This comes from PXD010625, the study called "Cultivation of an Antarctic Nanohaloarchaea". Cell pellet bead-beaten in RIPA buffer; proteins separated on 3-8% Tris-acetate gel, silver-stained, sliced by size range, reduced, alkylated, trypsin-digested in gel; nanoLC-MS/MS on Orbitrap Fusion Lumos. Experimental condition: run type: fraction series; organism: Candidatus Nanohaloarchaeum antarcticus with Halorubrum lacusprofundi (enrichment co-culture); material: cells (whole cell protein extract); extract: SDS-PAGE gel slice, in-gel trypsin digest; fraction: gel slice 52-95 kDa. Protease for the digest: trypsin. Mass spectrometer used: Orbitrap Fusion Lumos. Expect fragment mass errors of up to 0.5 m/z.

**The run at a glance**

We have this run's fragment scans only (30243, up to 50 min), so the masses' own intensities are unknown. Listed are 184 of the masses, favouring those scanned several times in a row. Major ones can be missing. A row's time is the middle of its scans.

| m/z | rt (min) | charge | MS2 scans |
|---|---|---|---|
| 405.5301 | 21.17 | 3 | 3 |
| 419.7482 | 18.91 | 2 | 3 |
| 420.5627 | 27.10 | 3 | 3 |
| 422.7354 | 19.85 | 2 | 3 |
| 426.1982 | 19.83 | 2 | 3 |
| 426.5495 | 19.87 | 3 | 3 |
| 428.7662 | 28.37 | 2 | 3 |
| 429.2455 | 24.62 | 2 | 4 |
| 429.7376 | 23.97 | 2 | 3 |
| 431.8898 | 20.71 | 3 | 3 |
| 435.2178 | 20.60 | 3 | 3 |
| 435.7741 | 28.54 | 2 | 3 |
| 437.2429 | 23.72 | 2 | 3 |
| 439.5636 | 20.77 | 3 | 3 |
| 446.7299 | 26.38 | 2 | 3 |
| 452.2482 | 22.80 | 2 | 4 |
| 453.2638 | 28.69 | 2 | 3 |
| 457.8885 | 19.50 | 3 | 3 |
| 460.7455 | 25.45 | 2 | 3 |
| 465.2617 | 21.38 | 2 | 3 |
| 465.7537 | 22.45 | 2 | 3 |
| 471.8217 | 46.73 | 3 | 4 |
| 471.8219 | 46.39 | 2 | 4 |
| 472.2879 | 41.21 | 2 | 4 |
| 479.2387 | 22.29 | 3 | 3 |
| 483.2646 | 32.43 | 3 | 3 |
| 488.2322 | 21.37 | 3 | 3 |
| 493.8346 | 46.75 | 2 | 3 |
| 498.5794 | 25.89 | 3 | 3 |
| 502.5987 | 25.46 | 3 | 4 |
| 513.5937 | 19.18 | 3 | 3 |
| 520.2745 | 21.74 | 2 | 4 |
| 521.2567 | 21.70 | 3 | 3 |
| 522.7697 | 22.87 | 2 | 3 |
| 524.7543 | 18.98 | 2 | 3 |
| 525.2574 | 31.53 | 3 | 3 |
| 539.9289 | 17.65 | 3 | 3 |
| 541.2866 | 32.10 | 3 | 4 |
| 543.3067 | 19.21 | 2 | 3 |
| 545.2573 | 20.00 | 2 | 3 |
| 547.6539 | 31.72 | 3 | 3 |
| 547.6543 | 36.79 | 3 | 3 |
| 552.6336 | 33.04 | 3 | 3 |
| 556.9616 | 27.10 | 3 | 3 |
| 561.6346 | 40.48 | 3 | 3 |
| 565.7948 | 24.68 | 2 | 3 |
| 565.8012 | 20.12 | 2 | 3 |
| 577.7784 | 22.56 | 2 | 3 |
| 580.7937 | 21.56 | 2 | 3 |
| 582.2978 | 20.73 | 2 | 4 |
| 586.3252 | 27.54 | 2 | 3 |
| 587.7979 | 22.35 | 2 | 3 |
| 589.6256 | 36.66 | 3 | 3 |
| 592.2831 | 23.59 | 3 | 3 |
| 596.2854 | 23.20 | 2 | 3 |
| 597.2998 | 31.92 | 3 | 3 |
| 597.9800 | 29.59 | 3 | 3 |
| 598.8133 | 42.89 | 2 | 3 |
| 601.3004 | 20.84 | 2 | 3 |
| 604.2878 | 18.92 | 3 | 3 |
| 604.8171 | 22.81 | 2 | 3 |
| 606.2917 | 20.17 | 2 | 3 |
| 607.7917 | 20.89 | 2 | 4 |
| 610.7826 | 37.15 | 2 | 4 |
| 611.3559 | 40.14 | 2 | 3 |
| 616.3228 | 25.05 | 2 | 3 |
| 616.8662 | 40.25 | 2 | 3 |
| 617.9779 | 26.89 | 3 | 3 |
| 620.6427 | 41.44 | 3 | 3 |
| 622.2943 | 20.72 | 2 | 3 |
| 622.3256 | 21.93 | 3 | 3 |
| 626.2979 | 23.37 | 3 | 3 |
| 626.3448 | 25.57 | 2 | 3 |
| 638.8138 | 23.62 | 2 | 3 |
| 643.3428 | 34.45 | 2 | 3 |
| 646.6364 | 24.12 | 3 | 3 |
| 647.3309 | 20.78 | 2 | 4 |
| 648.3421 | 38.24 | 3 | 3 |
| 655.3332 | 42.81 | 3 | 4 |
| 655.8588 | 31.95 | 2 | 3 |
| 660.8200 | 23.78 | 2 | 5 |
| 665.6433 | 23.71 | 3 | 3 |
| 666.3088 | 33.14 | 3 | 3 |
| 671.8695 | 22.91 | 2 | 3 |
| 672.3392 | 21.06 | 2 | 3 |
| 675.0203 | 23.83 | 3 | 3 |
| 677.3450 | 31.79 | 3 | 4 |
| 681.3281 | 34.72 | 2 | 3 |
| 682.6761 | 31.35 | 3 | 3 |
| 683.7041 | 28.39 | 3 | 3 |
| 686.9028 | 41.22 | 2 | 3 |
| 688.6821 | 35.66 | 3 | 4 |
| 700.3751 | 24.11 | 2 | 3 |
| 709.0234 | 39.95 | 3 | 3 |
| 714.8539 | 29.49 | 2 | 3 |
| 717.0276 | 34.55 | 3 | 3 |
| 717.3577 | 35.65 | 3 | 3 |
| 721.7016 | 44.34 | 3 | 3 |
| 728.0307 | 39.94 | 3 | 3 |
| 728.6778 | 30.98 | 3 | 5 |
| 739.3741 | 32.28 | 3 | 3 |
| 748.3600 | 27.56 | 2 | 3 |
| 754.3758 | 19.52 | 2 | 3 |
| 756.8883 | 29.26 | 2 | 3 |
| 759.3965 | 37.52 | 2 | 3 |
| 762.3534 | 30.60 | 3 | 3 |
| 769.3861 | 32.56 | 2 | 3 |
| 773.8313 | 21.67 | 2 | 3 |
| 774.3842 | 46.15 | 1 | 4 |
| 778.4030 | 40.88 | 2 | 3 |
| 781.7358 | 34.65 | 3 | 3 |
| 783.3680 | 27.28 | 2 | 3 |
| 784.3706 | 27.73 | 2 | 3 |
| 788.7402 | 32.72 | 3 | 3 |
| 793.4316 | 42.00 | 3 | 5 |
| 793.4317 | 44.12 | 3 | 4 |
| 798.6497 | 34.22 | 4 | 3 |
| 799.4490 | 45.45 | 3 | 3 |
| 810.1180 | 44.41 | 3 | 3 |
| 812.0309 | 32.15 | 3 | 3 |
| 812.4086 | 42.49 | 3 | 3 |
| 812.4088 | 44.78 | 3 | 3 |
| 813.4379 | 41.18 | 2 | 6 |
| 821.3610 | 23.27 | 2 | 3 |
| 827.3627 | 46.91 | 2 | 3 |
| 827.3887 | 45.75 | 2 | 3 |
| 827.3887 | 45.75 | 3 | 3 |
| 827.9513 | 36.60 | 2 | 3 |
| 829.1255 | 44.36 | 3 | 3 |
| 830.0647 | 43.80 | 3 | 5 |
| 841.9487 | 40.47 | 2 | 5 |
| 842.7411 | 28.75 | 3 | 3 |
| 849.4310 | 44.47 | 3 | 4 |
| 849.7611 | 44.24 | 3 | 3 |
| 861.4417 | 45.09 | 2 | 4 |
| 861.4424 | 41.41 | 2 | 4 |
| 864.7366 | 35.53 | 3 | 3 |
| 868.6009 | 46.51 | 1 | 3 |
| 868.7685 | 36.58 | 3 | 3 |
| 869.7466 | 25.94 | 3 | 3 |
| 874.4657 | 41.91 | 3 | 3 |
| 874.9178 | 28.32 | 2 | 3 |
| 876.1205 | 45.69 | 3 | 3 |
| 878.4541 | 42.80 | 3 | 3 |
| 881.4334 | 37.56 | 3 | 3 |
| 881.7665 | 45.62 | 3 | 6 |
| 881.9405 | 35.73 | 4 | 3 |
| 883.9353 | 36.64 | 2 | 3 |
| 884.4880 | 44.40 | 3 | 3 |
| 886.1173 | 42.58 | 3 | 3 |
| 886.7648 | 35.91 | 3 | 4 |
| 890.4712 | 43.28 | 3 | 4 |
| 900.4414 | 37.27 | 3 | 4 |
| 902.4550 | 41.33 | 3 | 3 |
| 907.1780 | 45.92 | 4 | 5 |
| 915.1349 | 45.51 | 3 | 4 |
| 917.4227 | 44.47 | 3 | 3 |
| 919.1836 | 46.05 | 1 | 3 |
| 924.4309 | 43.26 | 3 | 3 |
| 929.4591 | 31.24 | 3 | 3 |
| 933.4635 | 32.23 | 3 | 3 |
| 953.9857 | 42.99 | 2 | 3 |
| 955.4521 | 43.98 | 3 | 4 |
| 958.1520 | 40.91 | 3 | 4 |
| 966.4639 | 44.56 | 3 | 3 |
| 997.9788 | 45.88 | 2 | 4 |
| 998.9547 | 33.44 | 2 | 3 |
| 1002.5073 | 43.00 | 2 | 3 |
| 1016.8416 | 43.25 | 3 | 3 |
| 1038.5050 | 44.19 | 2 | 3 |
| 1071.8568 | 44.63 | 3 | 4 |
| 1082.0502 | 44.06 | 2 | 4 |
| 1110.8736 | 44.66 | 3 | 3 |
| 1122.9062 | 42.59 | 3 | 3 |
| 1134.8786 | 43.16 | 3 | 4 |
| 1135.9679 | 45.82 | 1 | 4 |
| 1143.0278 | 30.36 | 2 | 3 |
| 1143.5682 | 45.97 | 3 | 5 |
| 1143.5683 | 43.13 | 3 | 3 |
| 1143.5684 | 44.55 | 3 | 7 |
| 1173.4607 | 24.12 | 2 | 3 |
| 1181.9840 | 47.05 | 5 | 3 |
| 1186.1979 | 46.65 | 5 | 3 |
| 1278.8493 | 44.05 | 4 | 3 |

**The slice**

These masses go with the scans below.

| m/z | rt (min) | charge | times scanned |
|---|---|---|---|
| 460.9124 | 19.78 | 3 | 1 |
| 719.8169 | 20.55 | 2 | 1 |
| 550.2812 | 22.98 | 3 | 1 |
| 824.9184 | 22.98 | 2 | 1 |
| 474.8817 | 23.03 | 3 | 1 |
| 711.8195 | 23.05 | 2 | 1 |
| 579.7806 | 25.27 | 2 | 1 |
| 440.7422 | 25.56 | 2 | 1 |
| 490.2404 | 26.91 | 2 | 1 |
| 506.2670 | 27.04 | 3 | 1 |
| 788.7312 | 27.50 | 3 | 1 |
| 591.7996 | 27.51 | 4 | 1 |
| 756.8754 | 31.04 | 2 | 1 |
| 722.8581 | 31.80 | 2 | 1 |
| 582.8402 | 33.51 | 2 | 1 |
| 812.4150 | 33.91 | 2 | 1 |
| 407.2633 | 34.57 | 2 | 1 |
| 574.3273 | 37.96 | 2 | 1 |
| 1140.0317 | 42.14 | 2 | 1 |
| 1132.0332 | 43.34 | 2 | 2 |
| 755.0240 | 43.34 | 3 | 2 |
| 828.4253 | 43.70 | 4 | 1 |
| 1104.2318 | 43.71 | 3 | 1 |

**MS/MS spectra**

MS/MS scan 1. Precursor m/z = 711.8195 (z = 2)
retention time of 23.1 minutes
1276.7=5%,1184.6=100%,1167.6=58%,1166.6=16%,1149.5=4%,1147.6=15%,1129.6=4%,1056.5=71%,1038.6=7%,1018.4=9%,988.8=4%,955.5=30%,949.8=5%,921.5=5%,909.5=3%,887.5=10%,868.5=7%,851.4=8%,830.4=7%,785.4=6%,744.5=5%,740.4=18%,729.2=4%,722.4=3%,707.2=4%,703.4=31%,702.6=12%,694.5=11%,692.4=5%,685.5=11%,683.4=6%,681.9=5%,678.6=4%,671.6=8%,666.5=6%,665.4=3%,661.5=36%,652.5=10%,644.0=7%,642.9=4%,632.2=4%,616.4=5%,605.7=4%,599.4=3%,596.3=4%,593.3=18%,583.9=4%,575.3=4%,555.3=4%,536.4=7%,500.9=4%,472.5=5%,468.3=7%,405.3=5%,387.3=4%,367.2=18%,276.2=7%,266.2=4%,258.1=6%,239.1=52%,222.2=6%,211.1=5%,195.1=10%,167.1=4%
Call: THQTSQFGMEEK (confidence 99%)
What each peak is:
211.1	a2
222.2	b2-NH3
239.1	b2
258.1	y2-H2O
276.2	y2
367.2	b3
387.3	y3-H2O
405.3	y3
468.3	b4
536.4	y4
555.3	b5
575.3	y5-H2O
593.3	y5
652.5	y11-H2O++
661.5	y11++
665.4	b6-H2O
683.4	b6
702.6	precursor-H2O++
722.4	y6-H2O
740.4	y6
830.4	b7
851.4	y7-NH3
868.5	y7
887.5	b8
955.5	y8
1018.4	b9
1038.6	y9-H2O
1056.5	y9
1129.6	b10-H2O
1147.6	b10
1166.6	y10-H2O
1167.6	y10-NH3
1184.6	y10
1276.7	b11

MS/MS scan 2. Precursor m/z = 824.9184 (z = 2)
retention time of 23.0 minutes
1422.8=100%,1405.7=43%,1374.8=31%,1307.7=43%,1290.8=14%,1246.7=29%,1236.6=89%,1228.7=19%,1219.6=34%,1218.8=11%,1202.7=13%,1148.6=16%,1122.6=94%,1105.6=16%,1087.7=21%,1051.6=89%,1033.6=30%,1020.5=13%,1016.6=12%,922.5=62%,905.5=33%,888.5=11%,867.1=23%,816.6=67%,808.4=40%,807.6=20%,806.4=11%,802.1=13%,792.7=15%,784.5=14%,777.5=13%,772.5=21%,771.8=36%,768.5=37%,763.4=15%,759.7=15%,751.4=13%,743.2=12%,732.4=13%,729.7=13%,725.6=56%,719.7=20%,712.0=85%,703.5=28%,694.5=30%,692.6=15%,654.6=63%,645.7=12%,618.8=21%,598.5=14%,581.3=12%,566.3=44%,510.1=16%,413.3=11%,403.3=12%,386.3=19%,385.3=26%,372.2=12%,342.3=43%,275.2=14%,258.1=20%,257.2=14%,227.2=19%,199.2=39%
Call: LLDANAENNKYQQK (confidence 99%)
What each peak is:
199.2	a2
227.2	b2
257.2	y2-H2O
258.1	y2-NH3
275.2	y2
342.3	b3
385.3	a4 or y3-H2O
403.3	y3
413.3	b4
566.3	y4
581.3	b6-NH3
598.5	b6
618.8	y10++
654.6	y11++
694.5	y5
712.0	y12++
768.5	y13++
808.4	y6
905.5	y7-NH3
922.5	y7
1051.6	y8
1105.6	y9-NH3
1122.6	y9
1219.6	y10-NH3
1228.7	b11-H2O
1236.6	y10
1246.7	b11
1307.7	y11
1374.8	b12
1422.8	y12

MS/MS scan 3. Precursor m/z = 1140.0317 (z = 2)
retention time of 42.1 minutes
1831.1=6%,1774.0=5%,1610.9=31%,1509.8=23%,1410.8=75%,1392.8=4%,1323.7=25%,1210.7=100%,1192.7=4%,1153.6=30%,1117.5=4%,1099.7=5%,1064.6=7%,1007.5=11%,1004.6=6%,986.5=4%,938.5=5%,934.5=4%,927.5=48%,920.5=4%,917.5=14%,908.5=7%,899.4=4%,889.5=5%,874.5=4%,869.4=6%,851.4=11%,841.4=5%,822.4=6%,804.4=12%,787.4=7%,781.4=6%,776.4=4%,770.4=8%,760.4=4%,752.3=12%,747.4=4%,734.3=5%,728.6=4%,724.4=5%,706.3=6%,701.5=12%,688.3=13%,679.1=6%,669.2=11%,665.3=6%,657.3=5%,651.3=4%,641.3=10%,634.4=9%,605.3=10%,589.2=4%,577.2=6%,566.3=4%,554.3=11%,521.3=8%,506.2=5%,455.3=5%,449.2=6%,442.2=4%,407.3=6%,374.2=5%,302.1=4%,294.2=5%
Call: ADDM(+15.99)GYTVSIGPEPEFFLFK (confidence 99%)
What each peak is:
294.2	y2
302.1	b3
407.3	y3
449.2	b4
506.2	b5
554.3	y4
641.3	a6
651.3	b6-H2O
669.2	b6
701.5	y5
752.3	b7-H2O
770.4	b7
841.4	a8
851.4	b8-H2O
869.4	b8
927.5	y7
938.5	b9-H2O
1153.6	y9
1192.7	y10-H2O
1210.7	y10
1323.7	y11
1392.8	y12-H2O
1410.8	y12
1509.8	y13
1610.9	y14
1774.0	y15
1831.1	y16

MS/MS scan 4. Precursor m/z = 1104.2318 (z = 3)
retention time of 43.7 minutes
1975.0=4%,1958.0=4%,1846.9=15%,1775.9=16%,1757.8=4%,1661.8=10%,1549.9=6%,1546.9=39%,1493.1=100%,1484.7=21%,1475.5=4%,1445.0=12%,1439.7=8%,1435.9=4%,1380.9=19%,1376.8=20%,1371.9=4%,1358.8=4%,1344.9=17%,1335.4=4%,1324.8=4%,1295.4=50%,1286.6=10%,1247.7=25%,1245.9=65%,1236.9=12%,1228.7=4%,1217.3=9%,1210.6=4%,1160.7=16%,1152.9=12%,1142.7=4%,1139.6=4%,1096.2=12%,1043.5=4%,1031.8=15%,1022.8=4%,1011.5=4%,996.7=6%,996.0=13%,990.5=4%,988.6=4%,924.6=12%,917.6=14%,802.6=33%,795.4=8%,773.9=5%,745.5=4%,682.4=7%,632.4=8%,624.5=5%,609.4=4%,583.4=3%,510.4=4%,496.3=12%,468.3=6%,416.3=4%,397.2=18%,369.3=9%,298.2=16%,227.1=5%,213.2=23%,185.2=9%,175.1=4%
Call: VLIPEAVVGELESQANDGLESGWDGLSELKR (confidence 99%)
What each peak is:
175.1	y1
185.2	a2
213.2	b2
298.2	a3
416.3	y3
624.5	y11++
632.4	y5
745.5	y6
773.9	y14++
802.6	y7
917.6	y8
996.0	y28+++
1022.8	y19-H2O++
1031.8	y19++
1096.2	y20++
1142.7	y10-H2O
1152.9	y21++
1160.7	y10
1217.3	y22++
1236.9	y23-H2O++
1245.9	y23++
1247.7	y11
1295.4	y24++
1344.9	y25++
1358.8	y12-H2O
1376.8	y12
1435.9	y27-H2O++
1445.0	y27++
1484.7	y28-NH3++ or y28-H2O++
1493.1	y28++
1546.9	y14
1549.9	y29++
1661.8	y15
1757.8	y16-H2O
1775.9	y16
1846.9	y17
1958.0	y18-NH3
1975.0	y18

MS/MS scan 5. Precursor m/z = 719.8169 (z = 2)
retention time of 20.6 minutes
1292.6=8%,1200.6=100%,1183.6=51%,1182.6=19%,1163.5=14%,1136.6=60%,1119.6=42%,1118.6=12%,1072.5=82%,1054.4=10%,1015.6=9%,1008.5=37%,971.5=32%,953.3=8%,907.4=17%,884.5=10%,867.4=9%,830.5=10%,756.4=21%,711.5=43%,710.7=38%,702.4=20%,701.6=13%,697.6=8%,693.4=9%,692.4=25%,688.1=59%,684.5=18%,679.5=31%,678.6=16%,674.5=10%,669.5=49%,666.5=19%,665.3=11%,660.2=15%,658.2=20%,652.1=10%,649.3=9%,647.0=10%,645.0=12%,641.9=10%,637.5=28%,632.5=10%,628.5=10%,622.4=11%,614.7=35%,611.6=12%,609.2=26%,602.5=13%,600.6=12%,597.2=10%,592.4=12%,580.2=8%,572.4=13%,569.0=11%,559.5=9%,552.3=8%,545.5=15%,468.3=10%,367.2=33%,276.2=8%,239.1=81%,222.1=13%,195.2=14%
Against scan 1, the neutral mass is about 15.99 Da heavier. Recurring here: scan 1's b2, b3, b4, b7 and y2. Moved by the same mass: scan 1's b10 to 1163.5, b11 to 1292.6, y4 to 552.3, y5 to 609.2, y6 to 756.4.
Call: THQTSQFGM(+15.99)EEK (confidence 99%)
What each peak is:
239.1	b2
276.2	y2
367.2	b3
468.3	b4
552.3	y4
609.2	y5
647.0	b11++
665.3	b6-H2O
669.5	y11++
710.7	precursor-H2O++
756.4	y6
830.5	b7
867.4	y7-NH3
884.5	y7
971.5	y8
1072.5	y9
1163.5	b10
1182.6	y10-H2O
1183.6	y10-NH3
1200.6	y10
1292.6	b11

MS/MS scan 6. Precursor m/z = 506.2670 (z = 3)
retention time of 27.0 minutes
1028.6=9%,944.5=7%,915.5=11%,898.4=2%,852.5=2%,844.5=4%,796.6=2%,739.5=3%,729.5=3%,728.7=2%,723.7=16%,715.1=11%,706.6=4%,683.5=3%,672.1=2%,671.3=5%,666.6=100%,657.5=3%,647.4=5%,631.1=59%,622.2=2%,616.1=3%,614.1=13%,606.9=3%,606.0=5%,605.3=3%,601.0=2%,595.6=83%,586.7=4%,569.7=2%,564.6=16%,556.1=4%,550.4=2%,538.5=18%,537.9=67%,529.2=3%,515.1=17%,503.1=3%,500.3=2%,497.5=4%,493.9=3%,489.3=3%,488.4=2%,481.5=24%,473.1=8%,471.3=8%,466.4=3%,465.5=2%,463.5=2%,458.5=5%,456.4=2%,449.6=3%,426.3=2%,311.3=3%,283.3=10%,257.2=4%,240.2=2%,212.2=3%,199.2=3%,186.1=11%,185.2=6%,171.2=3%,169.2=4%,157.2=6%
Call: ANAADLPIREQYR (confidence 99%)
What each peak is:
186.1	b2
257.2	b3
466.4	y3
481.5	y7++
537.9	y8++
595.6	y9++
631.1	y10++
666.6	y11++
723.7	y12++

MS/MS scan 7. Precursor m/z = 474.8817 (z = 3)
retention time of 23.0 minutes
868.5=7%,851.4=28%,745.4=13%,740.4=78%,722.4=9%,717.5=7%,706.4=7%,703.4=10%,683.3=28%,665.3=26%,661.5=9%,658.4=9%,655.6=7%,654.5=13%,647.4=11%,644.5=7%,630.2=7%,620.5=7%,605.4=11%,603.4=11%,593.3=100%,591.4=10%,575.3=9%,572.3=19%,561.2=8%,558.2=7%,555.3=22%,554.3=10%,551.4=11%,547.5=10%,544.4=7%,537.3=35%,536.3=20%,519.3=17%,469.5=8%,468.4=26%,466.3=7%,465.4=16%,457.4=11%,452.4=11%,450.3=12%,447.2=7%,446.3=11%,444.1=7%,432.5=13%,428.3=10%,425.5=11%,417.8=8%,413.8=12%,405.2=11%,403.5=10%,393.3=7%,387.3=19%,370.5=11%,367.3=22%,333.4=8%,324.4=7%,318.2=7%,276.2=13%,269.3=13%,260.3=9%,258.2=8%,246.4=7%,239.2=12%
Same neutral mass as scan 1, in a different charge state and at about the same time. The peaks in common include scan 1's b6, y2, y3, y4, y5, y6, y7 and y11++.
Call: THQTSQFGMEEK (confidence 99%)
What each peak is:
239.2	b2
258.2	y2-H2O
276.2	y2
333.4	b6-H2O++
367.3	b3
387.3	y3-H2O
405.2	y3
450.3	b4-H2O
468.4	b4
469.5	b4 isotope
536.3	y4
537.3	b5-H2O
555.3	b5
575.3	y5-H2O
593.3	y5
661.5	y11++
665.3	b6-H2O
683.3	b6
740.4	y6
868.5	y7

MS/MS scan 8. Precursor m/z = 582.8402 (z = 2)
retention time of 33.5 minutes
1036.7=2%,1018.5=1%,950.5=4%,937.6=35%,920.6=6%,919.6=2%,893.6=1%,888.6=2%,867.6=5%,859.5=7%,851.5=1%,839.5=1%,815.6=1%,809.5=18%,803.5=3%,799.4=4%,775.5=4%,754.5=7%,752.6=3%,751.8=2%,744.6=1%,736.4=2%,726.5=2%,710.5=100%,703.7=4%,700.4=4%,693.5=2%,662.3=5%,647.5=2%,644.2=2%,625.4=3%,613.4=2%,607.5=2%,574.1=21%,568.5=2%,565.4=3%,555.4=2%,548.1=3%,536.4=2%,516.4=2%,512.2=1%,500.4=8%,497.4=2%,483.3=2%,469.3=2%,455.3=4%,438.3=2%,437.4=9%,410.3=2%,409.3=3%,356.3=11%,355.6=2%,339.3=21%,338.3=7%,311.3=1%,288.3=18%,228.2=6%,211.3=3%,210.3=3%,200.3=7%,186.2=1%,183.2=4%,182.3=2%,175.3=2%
Call: QVQVPLPDIR (confidence 99%)
What each peak is:
200.3	a2
210.3	b2-H2O
211.3	b2-NH3
228.2	b2
288.3	y2
338.3	b3-H2O
339.3	b3-NH3
356.3	b3
437.4	b4-H2O
455.3	b4
483.3	y4-NH3
500.4	y4
574.1	precursor-H2O++
613.4	y5
693.5	y6-NH3
710.5	y6
809.5	y7
859.5	b8-H2O
919.6	y8-H2O
920.6	y8-NH3
937.6	y8

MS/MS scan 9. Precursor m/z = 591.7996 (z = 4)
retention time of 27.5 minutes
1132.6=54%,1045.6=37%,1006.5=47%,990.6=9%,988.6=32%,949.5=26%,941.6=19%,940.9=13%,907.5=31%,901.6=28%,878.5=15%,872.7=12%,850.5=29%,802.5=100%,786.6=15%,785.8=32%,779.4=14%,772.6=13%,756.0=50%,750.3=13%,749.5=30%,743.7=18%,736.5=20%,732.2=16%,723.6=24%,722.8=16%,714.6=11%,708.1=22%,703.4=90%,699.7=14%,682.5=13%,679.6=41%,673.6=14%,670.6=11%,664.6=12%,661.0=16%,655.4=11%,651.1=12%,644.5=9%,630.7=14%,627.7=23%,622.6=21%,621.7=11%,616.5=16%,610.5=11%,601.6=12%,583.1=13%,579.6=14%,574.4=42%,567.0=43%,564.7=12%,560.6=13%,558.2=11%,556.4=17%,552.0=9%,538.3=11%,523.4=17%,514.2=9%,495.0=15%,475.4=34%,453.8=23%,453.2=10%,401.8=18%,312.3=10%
Call: VGNLVHEEAGPQSGSVVEVYHR selected as M+1 (confidence 99%)
What each peak is:
312.3	y2
401.8	y6++
475.4	y3
523.4	y9++
556.4	y4-H2O
567.0	y10++
574.4	y4
616.5	b12++
679.6	y12++
703.4	y5
708.1	y13++
732.2	b15++
743.7	y14++
749.5	b7
772.6	b16-H2O++
802.5	y6
850.5	a8
872.7	y16++
878.5	b8
901.6	y7
949.5	b9
988.6	y8
990.6	y18++
1006.5	b10
1045.6	y9
1132.6	y10

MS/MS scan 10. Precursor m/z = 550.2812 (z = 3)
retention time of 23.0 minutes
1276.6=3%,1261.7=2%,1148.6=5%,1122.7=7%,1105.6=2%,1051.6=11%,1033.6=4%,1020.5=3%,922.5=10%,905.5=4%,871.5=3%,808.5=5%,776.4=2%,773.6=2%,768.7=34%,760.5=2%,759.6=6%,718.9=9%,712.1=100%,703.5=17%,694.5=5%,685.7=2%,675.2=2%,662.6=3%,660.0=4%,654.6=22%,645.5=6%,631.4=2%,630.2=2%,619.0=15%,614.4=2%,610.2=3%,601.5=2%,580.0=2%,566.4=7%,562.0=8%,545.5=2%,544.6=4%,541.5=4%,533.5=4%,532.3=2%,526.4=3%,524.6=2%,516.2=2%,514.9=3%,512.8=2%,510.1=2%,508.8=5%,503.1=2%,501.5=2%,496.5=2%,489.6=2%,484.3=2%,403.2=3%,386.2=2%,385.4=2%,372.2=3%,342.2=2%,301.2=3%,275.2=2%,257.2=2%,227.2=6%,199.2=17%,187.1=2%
The same neutral mass as scan 2, in a different charge state and at about the same time. The peaks in common include scan 2's y6, y7, y8, y9, y10++, y11++, y12++ and y13++.
Call: LLDANAENNKYQQK (confidence 99%)
What each peak is:
199.2	a2
227.2	b2
342.2	b3
386.2	y3-NH3
403.2	y3
526.4	y8++
533.5	b10-H2O++
562.0	y9++
566.4	y4
619.0	y10++
645.5	y11-H2O++
654.6	y11++
694.5	y5
712.1	y12++
768.7	y13++
808.5	y6
905.5	y7-NH3
922.5	y7
1033.6	y8-H2O
1051.6	y8
1105.6	y9-NH3
1122.7	y9

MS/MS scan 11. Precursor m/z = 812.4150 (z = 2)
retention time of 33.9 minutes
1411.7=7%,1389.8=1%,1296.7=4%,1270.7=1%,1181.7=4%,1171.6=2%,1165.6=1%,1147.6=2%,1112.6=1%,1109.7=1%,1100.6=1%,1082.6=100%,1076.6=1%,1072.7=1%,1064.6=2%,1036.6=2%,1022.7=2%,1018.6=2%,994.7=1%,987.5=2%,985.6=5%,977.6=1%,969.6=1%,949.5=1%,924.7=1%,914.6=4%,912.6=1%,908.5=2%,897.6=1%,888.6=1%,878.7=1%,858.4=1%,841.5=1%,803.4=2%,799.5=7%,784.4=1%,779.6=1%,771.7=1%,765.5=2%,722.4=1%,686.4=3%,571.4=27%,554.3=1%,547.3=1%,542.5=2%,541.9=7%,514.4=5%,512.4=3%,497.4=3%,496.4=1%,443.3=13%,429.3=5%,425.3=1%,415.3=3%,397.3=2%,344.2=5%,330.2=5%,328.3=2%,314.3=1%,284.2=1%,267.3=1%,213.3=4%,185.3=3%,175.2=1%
Call: VLDDVPADLDPVAER (confidence 99%)
What each peak is:
175.2	y1
185.3	a2
213.3	b2
328.3	b3
415.3	a4
443.3	b4
514.4	a5
541.9	y10++
571.4	y5
686.4	y6
799.5	y7
914.6	y8
985.6	y9
1064.6	y10-H2O
1082.6	y10
1181.7	y11
1296.7	y12
1411.7	y13

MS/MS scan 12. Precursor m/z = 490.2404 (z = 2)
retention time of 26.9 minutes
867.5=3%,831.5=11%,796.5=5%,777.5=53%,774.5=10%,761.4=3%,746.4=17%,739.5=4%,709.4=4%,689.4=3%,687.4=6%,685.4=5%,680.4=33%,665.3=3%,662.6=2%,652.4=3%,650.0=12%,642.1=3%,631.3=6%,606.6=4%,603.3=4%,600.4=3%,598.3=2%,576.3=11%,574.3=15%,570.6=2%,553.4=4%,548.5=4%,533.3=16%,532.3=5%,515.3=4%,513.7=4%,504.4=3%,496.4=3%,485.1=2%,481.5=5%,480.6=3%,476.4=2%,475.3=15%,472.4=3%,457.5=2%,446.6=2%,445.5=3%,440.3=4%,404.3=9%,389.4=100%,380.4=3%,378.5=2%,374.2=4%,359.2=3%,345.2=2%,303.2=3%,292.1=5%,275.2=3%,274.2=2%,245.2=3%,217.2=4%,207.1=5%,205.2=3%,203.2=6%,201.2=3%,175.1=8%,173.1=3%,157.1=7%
Call: SDPFETGVK (confidence 95%)
What each peak is:
175.1	a2
303.2	y3
389.4	y7++
404.3	y4
515.3	y5-H2O
533.3	y5
576.3	b5
680.4	y6
777.5	y7

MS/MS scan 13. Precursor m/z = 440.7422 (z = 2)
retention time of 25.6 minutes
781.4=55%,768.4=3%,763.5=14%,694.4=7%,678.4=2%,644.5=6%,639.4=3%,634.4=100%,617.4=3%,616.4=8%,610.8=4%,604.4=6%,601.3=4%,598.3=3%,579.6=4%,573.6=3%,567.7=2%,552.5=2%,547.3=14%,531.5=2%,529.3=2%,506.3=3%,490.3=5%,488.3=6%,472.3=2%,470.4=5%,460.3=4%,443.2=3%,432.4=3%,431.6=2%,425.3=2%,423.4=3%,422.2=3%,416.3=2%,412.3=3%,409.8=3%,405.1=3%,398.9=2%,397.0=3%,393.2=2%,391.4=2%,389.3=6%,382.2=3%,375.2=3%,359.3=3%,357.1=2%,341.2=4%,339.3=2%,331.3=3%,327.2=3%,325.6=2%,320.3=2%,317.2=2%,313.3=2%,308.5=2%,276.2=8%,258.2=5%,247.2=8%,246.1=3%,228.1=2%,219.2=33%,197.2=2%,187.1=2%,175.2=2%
Call: VFSGTLEK (confidence 99%)
What each peak is:
219.2	a2
247.2	b2
258.2	y2-H2O
276.2	y2
389.3	y3
472.3	y4-H2O
490.3	y4
529.3	y5-H2O
547.3	y5
616.4	y6-H2O
634.4	y6
763.5	y7-H2O
781.4	y7

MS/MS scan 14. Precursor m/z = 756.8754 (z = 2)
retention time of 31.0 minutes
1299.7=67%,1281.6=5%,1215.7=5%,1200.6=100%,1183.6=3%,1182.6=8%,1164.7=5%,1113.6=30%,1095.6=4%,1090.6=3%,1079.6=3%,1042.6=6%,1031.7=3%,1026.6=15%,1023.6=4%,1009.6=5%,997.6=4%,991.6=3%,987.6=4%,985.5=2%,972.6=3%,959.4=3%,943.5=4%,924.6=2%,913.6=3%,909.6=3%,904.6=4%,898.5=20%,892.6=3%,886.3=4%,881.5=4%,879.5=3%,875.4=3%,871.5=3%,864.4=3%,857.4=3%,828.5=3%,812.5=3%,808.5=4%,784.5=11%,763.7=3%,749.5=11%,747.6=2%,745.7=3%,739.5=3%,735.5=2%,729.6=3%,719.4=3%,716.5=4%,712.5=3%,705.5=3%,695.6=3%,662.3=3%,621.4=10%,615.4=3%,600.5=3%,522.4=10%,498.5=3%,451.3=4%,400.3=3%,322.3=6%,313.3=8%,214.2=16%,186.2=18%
Call: NVVSSQNYVAEFR (confidence 99%)
What each peak is:
186.2	a2
214.2	b2
313.3	b3
322.3	y2
400.3	b4
451.3	y3
522.4	y4
615.4	b6
621.4	y5
712.5	b7-NH3
729.6	b7
784.5	y6
875.4	b8-NH3
881.5	y7-NH3
892.6	b8
898.5	y7
991.6	b9
1009.6	y8-NH3
1026.6	y8
1095.6	y9-H2O
1113.6	y9
1182.6	y10-H2O
1200.6	y10
1281.6	y11-H2O
1299.7	y11

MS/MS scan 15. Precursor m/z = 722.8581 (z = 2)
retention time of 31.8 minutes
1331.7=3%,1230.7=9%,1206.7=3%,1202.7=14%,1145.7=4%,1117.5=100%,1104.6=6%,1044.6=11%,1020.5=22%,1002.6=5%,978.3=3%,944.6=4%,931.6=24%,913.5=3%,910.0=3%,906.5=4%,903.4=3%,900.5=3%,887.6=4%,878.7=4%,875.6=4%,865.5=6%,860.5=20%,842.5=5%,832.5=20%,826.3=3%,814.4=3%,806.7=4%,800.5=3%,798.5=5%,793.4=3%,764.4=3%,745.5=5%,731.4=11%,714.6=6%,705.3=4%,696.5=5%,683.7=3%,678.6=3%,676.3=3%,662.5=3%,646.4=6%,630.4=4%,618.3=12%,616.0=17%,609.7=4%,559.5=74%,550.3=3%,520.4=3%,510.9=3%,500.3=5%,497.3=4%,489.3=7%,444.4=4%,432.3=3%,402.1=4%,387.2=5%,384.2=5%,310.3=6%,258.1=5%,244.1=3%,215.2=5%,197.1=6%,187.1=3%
Call: LTLPC(+57.02)EIEGAE(+57.02)R (confidence 65%) or LTLPC(+57.02)EIE(+57.02)GAER (confidence 5%)
The peaks do not settle the modification site.
What each peak is for the first candidate:
197.1	b2-H2O
215.2	b2
310.3	b3-H2O
432.3	y3
489.3	y4
510.9	y8++
559.5	y9++
616.0	y10++
618.3	y5
696.5	b6-H2O
731.4	y6
842.5	y7-H2O
860.5	y7
1002.6	y8-H2O
1020.5	y8
1117.5	y9
1230.7	y10
1331.7	y11

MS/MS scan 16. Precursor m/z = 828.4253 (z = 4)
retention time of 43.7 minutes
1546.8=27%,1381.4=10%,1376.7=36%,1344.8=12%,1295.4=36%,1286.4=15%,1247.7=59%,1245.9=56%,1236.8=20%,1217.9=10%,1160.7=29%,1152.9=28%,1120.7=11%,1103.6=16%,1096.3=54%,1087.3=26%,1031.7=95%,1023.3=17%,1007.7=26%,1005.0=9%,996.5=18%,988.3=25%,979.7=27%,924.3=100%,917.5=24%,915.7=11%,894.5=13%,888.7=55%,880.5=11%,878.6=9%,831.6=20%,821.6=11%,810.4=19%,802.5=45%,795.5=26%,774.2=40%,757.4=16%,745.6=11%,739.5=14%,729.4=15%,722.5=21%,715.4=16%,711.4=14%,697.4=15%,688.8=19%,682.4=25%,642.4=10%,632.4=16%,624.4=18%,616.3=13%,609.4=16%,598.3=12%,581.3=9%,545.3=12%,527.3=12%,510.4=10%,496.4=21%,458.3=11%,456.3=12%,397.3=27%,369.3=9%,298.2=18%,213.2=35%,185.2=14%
The same neutral mass as scan 4, in a different charge state and at about the same time. Shared peaks include that scan's y14, y14++, y19++, y20++, y21++, y23++, y24++ and y25++.
Call: VLIPEAVVGELESQANDGLESGWDGLSELKR (confidence 99%)
What each peak is:
185.2	a2
213.2	b2
298.2	a3
527.3	y4-H2O
545.3	y4
624.4	y11++
632.4	y5
722.5	b7
745.6	y6 or y13++
774.2	y14++
802.5	y7
821.6	b8
831.6	y15++
878.6	b9
888.7	y16++
917.5	y8
924.3	y17++
988.3	y18++
1007.7	b10
1031.7	y19++
1096.3	y20++
1103.6	y9
1120.7	b11
1152.9	y21++
1160.7	y10
1236.8	y23-H2O++
1245.9	y23++
1247.7	y11
1295.4	y24++
1344.8	y25++
1376.7	y12
1546.8	y14

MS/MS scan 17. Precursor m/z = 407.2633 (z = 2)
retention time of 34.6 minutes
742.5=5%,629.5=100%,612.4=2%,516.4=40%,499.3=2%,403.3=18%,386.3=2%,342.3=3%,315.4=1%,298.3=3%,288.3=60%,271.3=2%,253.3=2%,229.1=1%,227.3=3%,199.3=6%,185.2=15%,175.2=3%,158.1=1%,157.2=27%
Call: ALLLDIR (confidence 98%)
What each peak is:
157.2	a2 or y1-H2O
175.2	y1
185.2	b2
271.3	y2-NH3
288.3	y2
298.3	b3
386.3	y3-NH3
403.3	y3
499.3	y4-NH3
516.4	y4
612.4	y5-NH3
629.5	y5
742.5	y6

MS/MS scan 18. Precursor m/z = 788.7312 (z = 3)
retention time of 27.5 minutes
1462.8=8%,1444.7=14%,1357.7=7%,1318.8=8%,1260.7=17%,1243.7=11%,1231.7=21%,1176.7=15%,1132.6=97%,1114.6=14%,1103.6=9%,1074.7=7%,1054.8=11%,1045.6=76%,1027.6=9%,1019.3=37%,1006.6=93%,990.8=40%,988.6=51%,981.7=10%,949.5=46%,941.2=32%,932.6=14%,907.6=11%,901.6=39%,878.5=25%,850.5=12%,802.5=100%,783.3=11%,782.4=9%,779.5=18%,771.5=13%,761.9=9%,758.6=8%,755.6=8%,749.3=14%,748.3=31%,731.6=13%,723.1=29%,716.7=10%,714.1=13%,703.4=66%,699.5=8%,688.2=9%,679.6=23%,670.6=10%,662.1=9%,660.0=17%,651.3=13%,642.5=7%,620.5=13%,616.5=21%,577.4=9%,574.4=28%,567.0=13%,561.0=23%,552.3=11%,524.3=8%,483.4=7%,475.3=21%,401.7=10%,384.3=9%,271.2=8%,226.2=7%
Call: VGNLVHEEAGPQSGSVVEVYHR selected as M+1 (confidence 99%)
What each peak is:
271.2	b3
384.3	b4
475.3	y3
483.4	b5
552.3	b11++
567.0	y10++
574.4	y4
616.5	b12++
620.5	b6
660.0	b13++
670.6	y12-H2O++
679.6	y12++ or b14-H2O++
703.4	y5
723.1	b15-H2O++
755.6	y21+++
802.5	y6
850.5	a8
878.5	b8
901.6	y7
941.2	y17++
949.5	b9
981.7	y18-H2O++
988.6	y8
990.8	y18++
1006.6	b10
1027.6	y9-H2O
1045.6	y9
1103.6	b11
1114.6	y10-H2O
1132.6	y10
1231.7	b12
1243.7	y11-NH3
1260.7	y11
1318.8	b13
1444.7	b15-H2O
1462.8	b15

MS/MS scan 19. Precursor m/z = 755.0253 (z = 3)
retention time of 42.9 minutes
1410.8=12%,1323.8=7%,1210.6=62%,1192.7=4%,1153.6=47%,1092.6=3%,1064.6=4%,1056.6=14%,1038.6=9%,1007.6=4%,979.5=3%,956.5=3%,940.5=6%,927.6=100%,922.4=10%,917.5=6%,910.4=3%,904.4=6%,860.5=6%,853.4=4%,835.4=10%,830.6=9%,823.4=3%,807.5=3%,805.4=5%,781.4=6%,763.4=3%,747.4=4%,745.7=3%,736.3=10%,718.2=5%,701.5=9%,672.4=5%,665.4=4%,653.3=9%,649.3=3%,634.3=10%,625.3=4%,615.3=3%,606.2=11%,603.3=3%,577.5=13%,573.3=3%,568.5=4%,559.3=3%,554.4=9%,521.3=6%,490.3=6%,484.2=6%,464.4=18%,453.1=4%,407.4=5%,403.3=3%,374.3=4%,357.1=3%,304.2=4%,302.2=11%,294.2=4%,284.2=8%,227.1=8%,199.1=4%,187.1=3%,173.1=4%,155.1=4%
Compared with scan 3, this peptide measures about 15.99 Da lighter. The peaks in common include scan 3's y3, y4, y5, y7, y9, y10, y11 and y12. Moved by the same mass: scan 3's b5 to 490.3, b6 to 653.3, b8 to 853.4.
Call: ADDMGYTVSIGPEPEFFLFK (confidence 99%)
What each peak is:
187.1	b2
284.2	b3-H2O
294.2	y2
302.2	b3
407.4	y3
464.4	y7++
490.3	b5
554.4	y4
577.5	y9++
606.2	y10++
625.3	a6
653.3	b6
701.5	y5
736.3	b7-H2O
830.6	y6
835.4	b8-H2O
853.4	b8
922.4	b9-H2O
927.6	y7
940.5	b9
1038.6	y8-H2O
1056.6	y8
1092.6	b11-H2O
1153.6	y9
1192.7	y10-H2O
1210.6	y10
1323.8	y11
1410.8	y12

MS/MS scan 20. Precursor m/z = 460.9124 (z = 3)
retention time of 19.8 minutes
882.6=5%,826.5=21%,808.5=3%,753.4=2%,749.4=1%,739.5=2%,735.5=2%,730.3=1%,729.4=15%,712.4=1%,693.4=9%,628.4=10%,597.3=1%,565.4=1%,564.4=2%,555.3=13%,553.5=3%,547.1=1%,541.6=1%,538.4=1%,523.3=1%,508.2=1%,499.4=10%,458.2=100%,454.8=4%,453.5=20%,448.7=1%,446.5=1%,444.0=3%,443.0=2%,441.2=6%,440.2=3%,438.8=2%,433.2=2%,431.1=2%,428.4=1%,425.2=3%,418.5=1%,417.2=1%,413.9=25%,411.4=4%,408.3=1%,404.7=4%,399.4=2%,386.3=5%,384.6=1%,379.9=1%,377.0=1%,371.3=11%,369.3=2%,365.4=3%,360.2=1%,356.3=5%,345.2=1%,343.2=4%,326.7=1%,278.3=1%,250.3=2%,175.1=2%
Call: RADDPPTEKPVR (confidence 99%)
What each peak is:
250.3	y4++
343.2	b3
356.3	y6-H2O++
365.4	y6++
371.3	y3
413.9	y7++
440.2	b4-H2O
441.2	b4-NH3
453.5	y8-H2O++
458.2	b4
499.4	y4
555.3	b5
628.4	y5
729.4	y6
730.3	y6 isotope
735.5	b7-H2O
808.5	y7-H2O
826.5	y7
882.6	b8

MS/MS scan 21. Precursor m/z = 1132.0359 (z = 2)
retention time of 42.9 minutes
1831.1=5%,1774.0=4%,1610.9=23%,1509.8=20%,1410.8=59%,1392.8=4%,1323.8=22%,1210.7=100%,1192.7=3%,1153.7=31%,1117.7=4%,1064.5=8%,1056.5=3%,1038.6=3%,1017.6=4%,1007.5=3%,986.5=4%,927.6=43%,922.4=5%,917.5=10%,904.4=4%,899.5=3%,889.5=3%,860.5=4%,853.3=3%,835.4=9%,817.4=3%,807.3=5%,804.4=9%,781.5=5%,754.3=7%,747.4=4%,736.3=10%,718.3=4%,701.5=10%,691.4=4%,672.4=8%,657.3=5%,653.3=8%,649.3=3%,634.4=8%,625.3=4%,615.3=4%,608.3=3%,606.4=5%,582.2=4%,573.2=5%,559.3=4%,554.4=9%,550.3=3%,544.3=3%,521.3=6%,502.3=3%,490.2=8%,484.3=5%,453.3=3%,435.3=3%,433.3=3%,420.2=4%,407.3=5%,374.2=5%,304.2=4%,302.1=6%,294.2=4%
Same neutral mass as scan 19, in a different charge state and at about the same time. Shared peaks include that scan's y4, y5, y7, y8, y9, y10, y11 and y12.
Call: ADDMGYTVSIGPEPEFFLFK (confidence 99%)
What each peak is:
294.2	y2
302.1	b3
407.3	y3
433.3	b4
490.2	b5
554.4	y4
625.3	a6
653.3	b6
701.5	y5
736.3	b7-H2O
754.3	b7
835.4	b8-H2O
853.3	b8
922.4	b9-H2O
927.6	y7
1038.6	y8-H2O
1056.5	y8
1153.7	y9
1192.7	y10-H2O
1210.7	y10
1323.8	y11
1392.8	y12-H2O
1410.8	y12
1509.8	y13
1610.9	y14
1774.0	y15
1831.1	y16

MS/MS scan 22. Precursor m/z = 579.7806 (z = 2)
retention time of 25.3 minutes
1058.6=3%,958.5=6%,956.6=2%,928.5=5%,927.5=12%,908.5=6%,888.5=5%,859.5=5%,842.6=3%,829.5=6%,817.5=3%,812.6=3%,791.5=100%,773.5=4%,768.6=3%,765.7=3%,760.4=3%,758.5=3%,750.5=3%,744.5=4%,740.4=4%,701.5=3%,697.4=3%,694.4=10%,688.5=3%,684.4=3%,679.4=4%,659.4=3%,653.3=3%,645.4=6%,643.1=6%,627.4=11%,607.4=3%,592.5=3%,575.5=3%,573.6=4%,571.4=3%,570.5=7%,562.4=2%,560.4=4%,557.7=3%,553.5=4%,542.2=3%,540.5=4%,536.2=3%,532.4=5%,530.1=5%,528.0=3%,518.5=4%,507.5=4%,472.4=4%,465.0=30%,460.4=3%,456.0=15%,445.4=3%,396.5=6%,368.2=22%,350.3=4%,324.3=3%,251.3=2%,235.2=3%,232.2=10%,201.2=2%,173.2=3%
Call: TEHPSFIDGR (confidence 99%)
What each peak is:
232.2	y2
368.2	b3
456.0	y8-H2O++
460.4	y4
465.0	y8++
607.4	y5
694.4	y6
773.5	y7-H2O
791.5	y7
812.6	b7
927.5	b8

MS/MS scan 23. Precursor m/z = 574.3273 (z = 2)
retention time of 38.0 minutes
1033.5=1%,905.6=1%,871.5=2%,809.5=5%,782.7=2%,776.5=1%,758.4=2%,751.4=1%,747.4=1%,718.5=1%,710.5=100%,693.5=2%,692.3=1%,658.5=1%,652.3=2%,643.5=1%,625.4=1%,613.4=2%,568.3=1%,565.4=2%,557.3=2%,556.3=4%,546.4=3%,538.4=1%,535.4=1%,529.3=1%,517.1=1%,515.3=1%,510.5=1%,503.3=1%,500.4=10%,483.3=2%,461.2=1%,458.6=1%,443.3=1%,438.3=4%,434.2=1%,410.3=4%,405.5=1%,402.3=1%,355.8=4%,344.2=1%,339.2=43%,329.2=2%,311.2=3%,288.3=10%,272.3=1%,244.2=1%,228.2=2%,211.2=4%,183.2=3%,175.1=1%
Against scan 8, this peptide measures about 17.03 Da lighter. The peaks in common include scan 8's y2, y4, y5, y6 and y7. Moved by the same mass: that scan's b2 to 211.2, b3 to 339.2, b4 to 438.3.
Call: (-17.03)-QVQVPLPDIR (confidence 99%)
What each peak is:
183.2	a2
211.2	b2
288.3	y2
311.2	a3
339.2	b3
355.8	y6++
410.3	a4
438.3	b4
500.4	y4
565.4	precursor-H2O++
613.4	y5
710.5	y6
809.5	y7

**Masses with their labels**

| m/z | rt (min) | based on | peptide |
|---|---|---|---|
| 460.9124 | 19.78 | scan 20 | RADDPPTEKPVR |
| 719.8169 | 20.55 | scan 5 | THQTSQFGM(+15.99)EEK |
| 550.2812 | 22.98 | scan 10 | LLDANAENNKYQQK |
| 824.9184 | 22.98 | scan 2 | LLDANAENNKYQQK |
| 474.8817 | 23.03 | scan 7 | THQTSQFGMEEK |
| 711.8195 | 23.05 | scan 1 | THQTSQFGMEEK |
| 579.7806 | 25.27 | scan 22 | TEHPSFIDGR |
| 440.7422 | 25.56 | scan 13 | VFSGTLEK |
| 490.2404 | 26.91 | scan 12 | SDPFETGVK |
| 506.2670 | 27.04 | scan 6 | ANAADLPIREQYR |
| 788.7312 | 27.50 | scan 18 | VGNLVHEEAGPQSGSVVEVYHR selected as M+1 |
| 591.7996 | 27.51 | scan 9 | VGNLVHEEAGPQSGSVVEVYHR selected as M+1 |
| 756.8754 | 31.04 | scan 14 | NVVSSQNYVAEFR |
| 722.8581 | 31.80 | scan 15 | LTLPC(+57.02)EIEGAE(+57.02)R (uncertain) |
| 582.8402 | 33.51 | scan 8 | QVQVPLPDIR |
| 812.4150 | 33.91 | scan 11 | VLDDVPADLDPVAER |
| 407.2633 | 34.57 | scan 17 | ALLLDIR |
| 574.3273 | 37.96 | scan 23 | (-17.03)-QVQVPLPDIR |
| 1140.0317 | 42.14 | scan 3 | ADDM(+15.99)GYTVSIGPEPEFFLFK |
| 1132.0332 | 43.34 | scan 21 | ADDMGYTVSIGPEPEFFLFK |
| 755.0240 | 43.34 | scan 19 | ADDMGYTVSIGPEPEFFLFK |
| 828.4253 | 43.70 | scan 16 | VLIPEAVVGELESQANDGLESGWDGLSELKR |
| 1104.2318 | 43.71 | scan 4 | VLIPEAVVGELESQANDGLESGWDGLSELKR |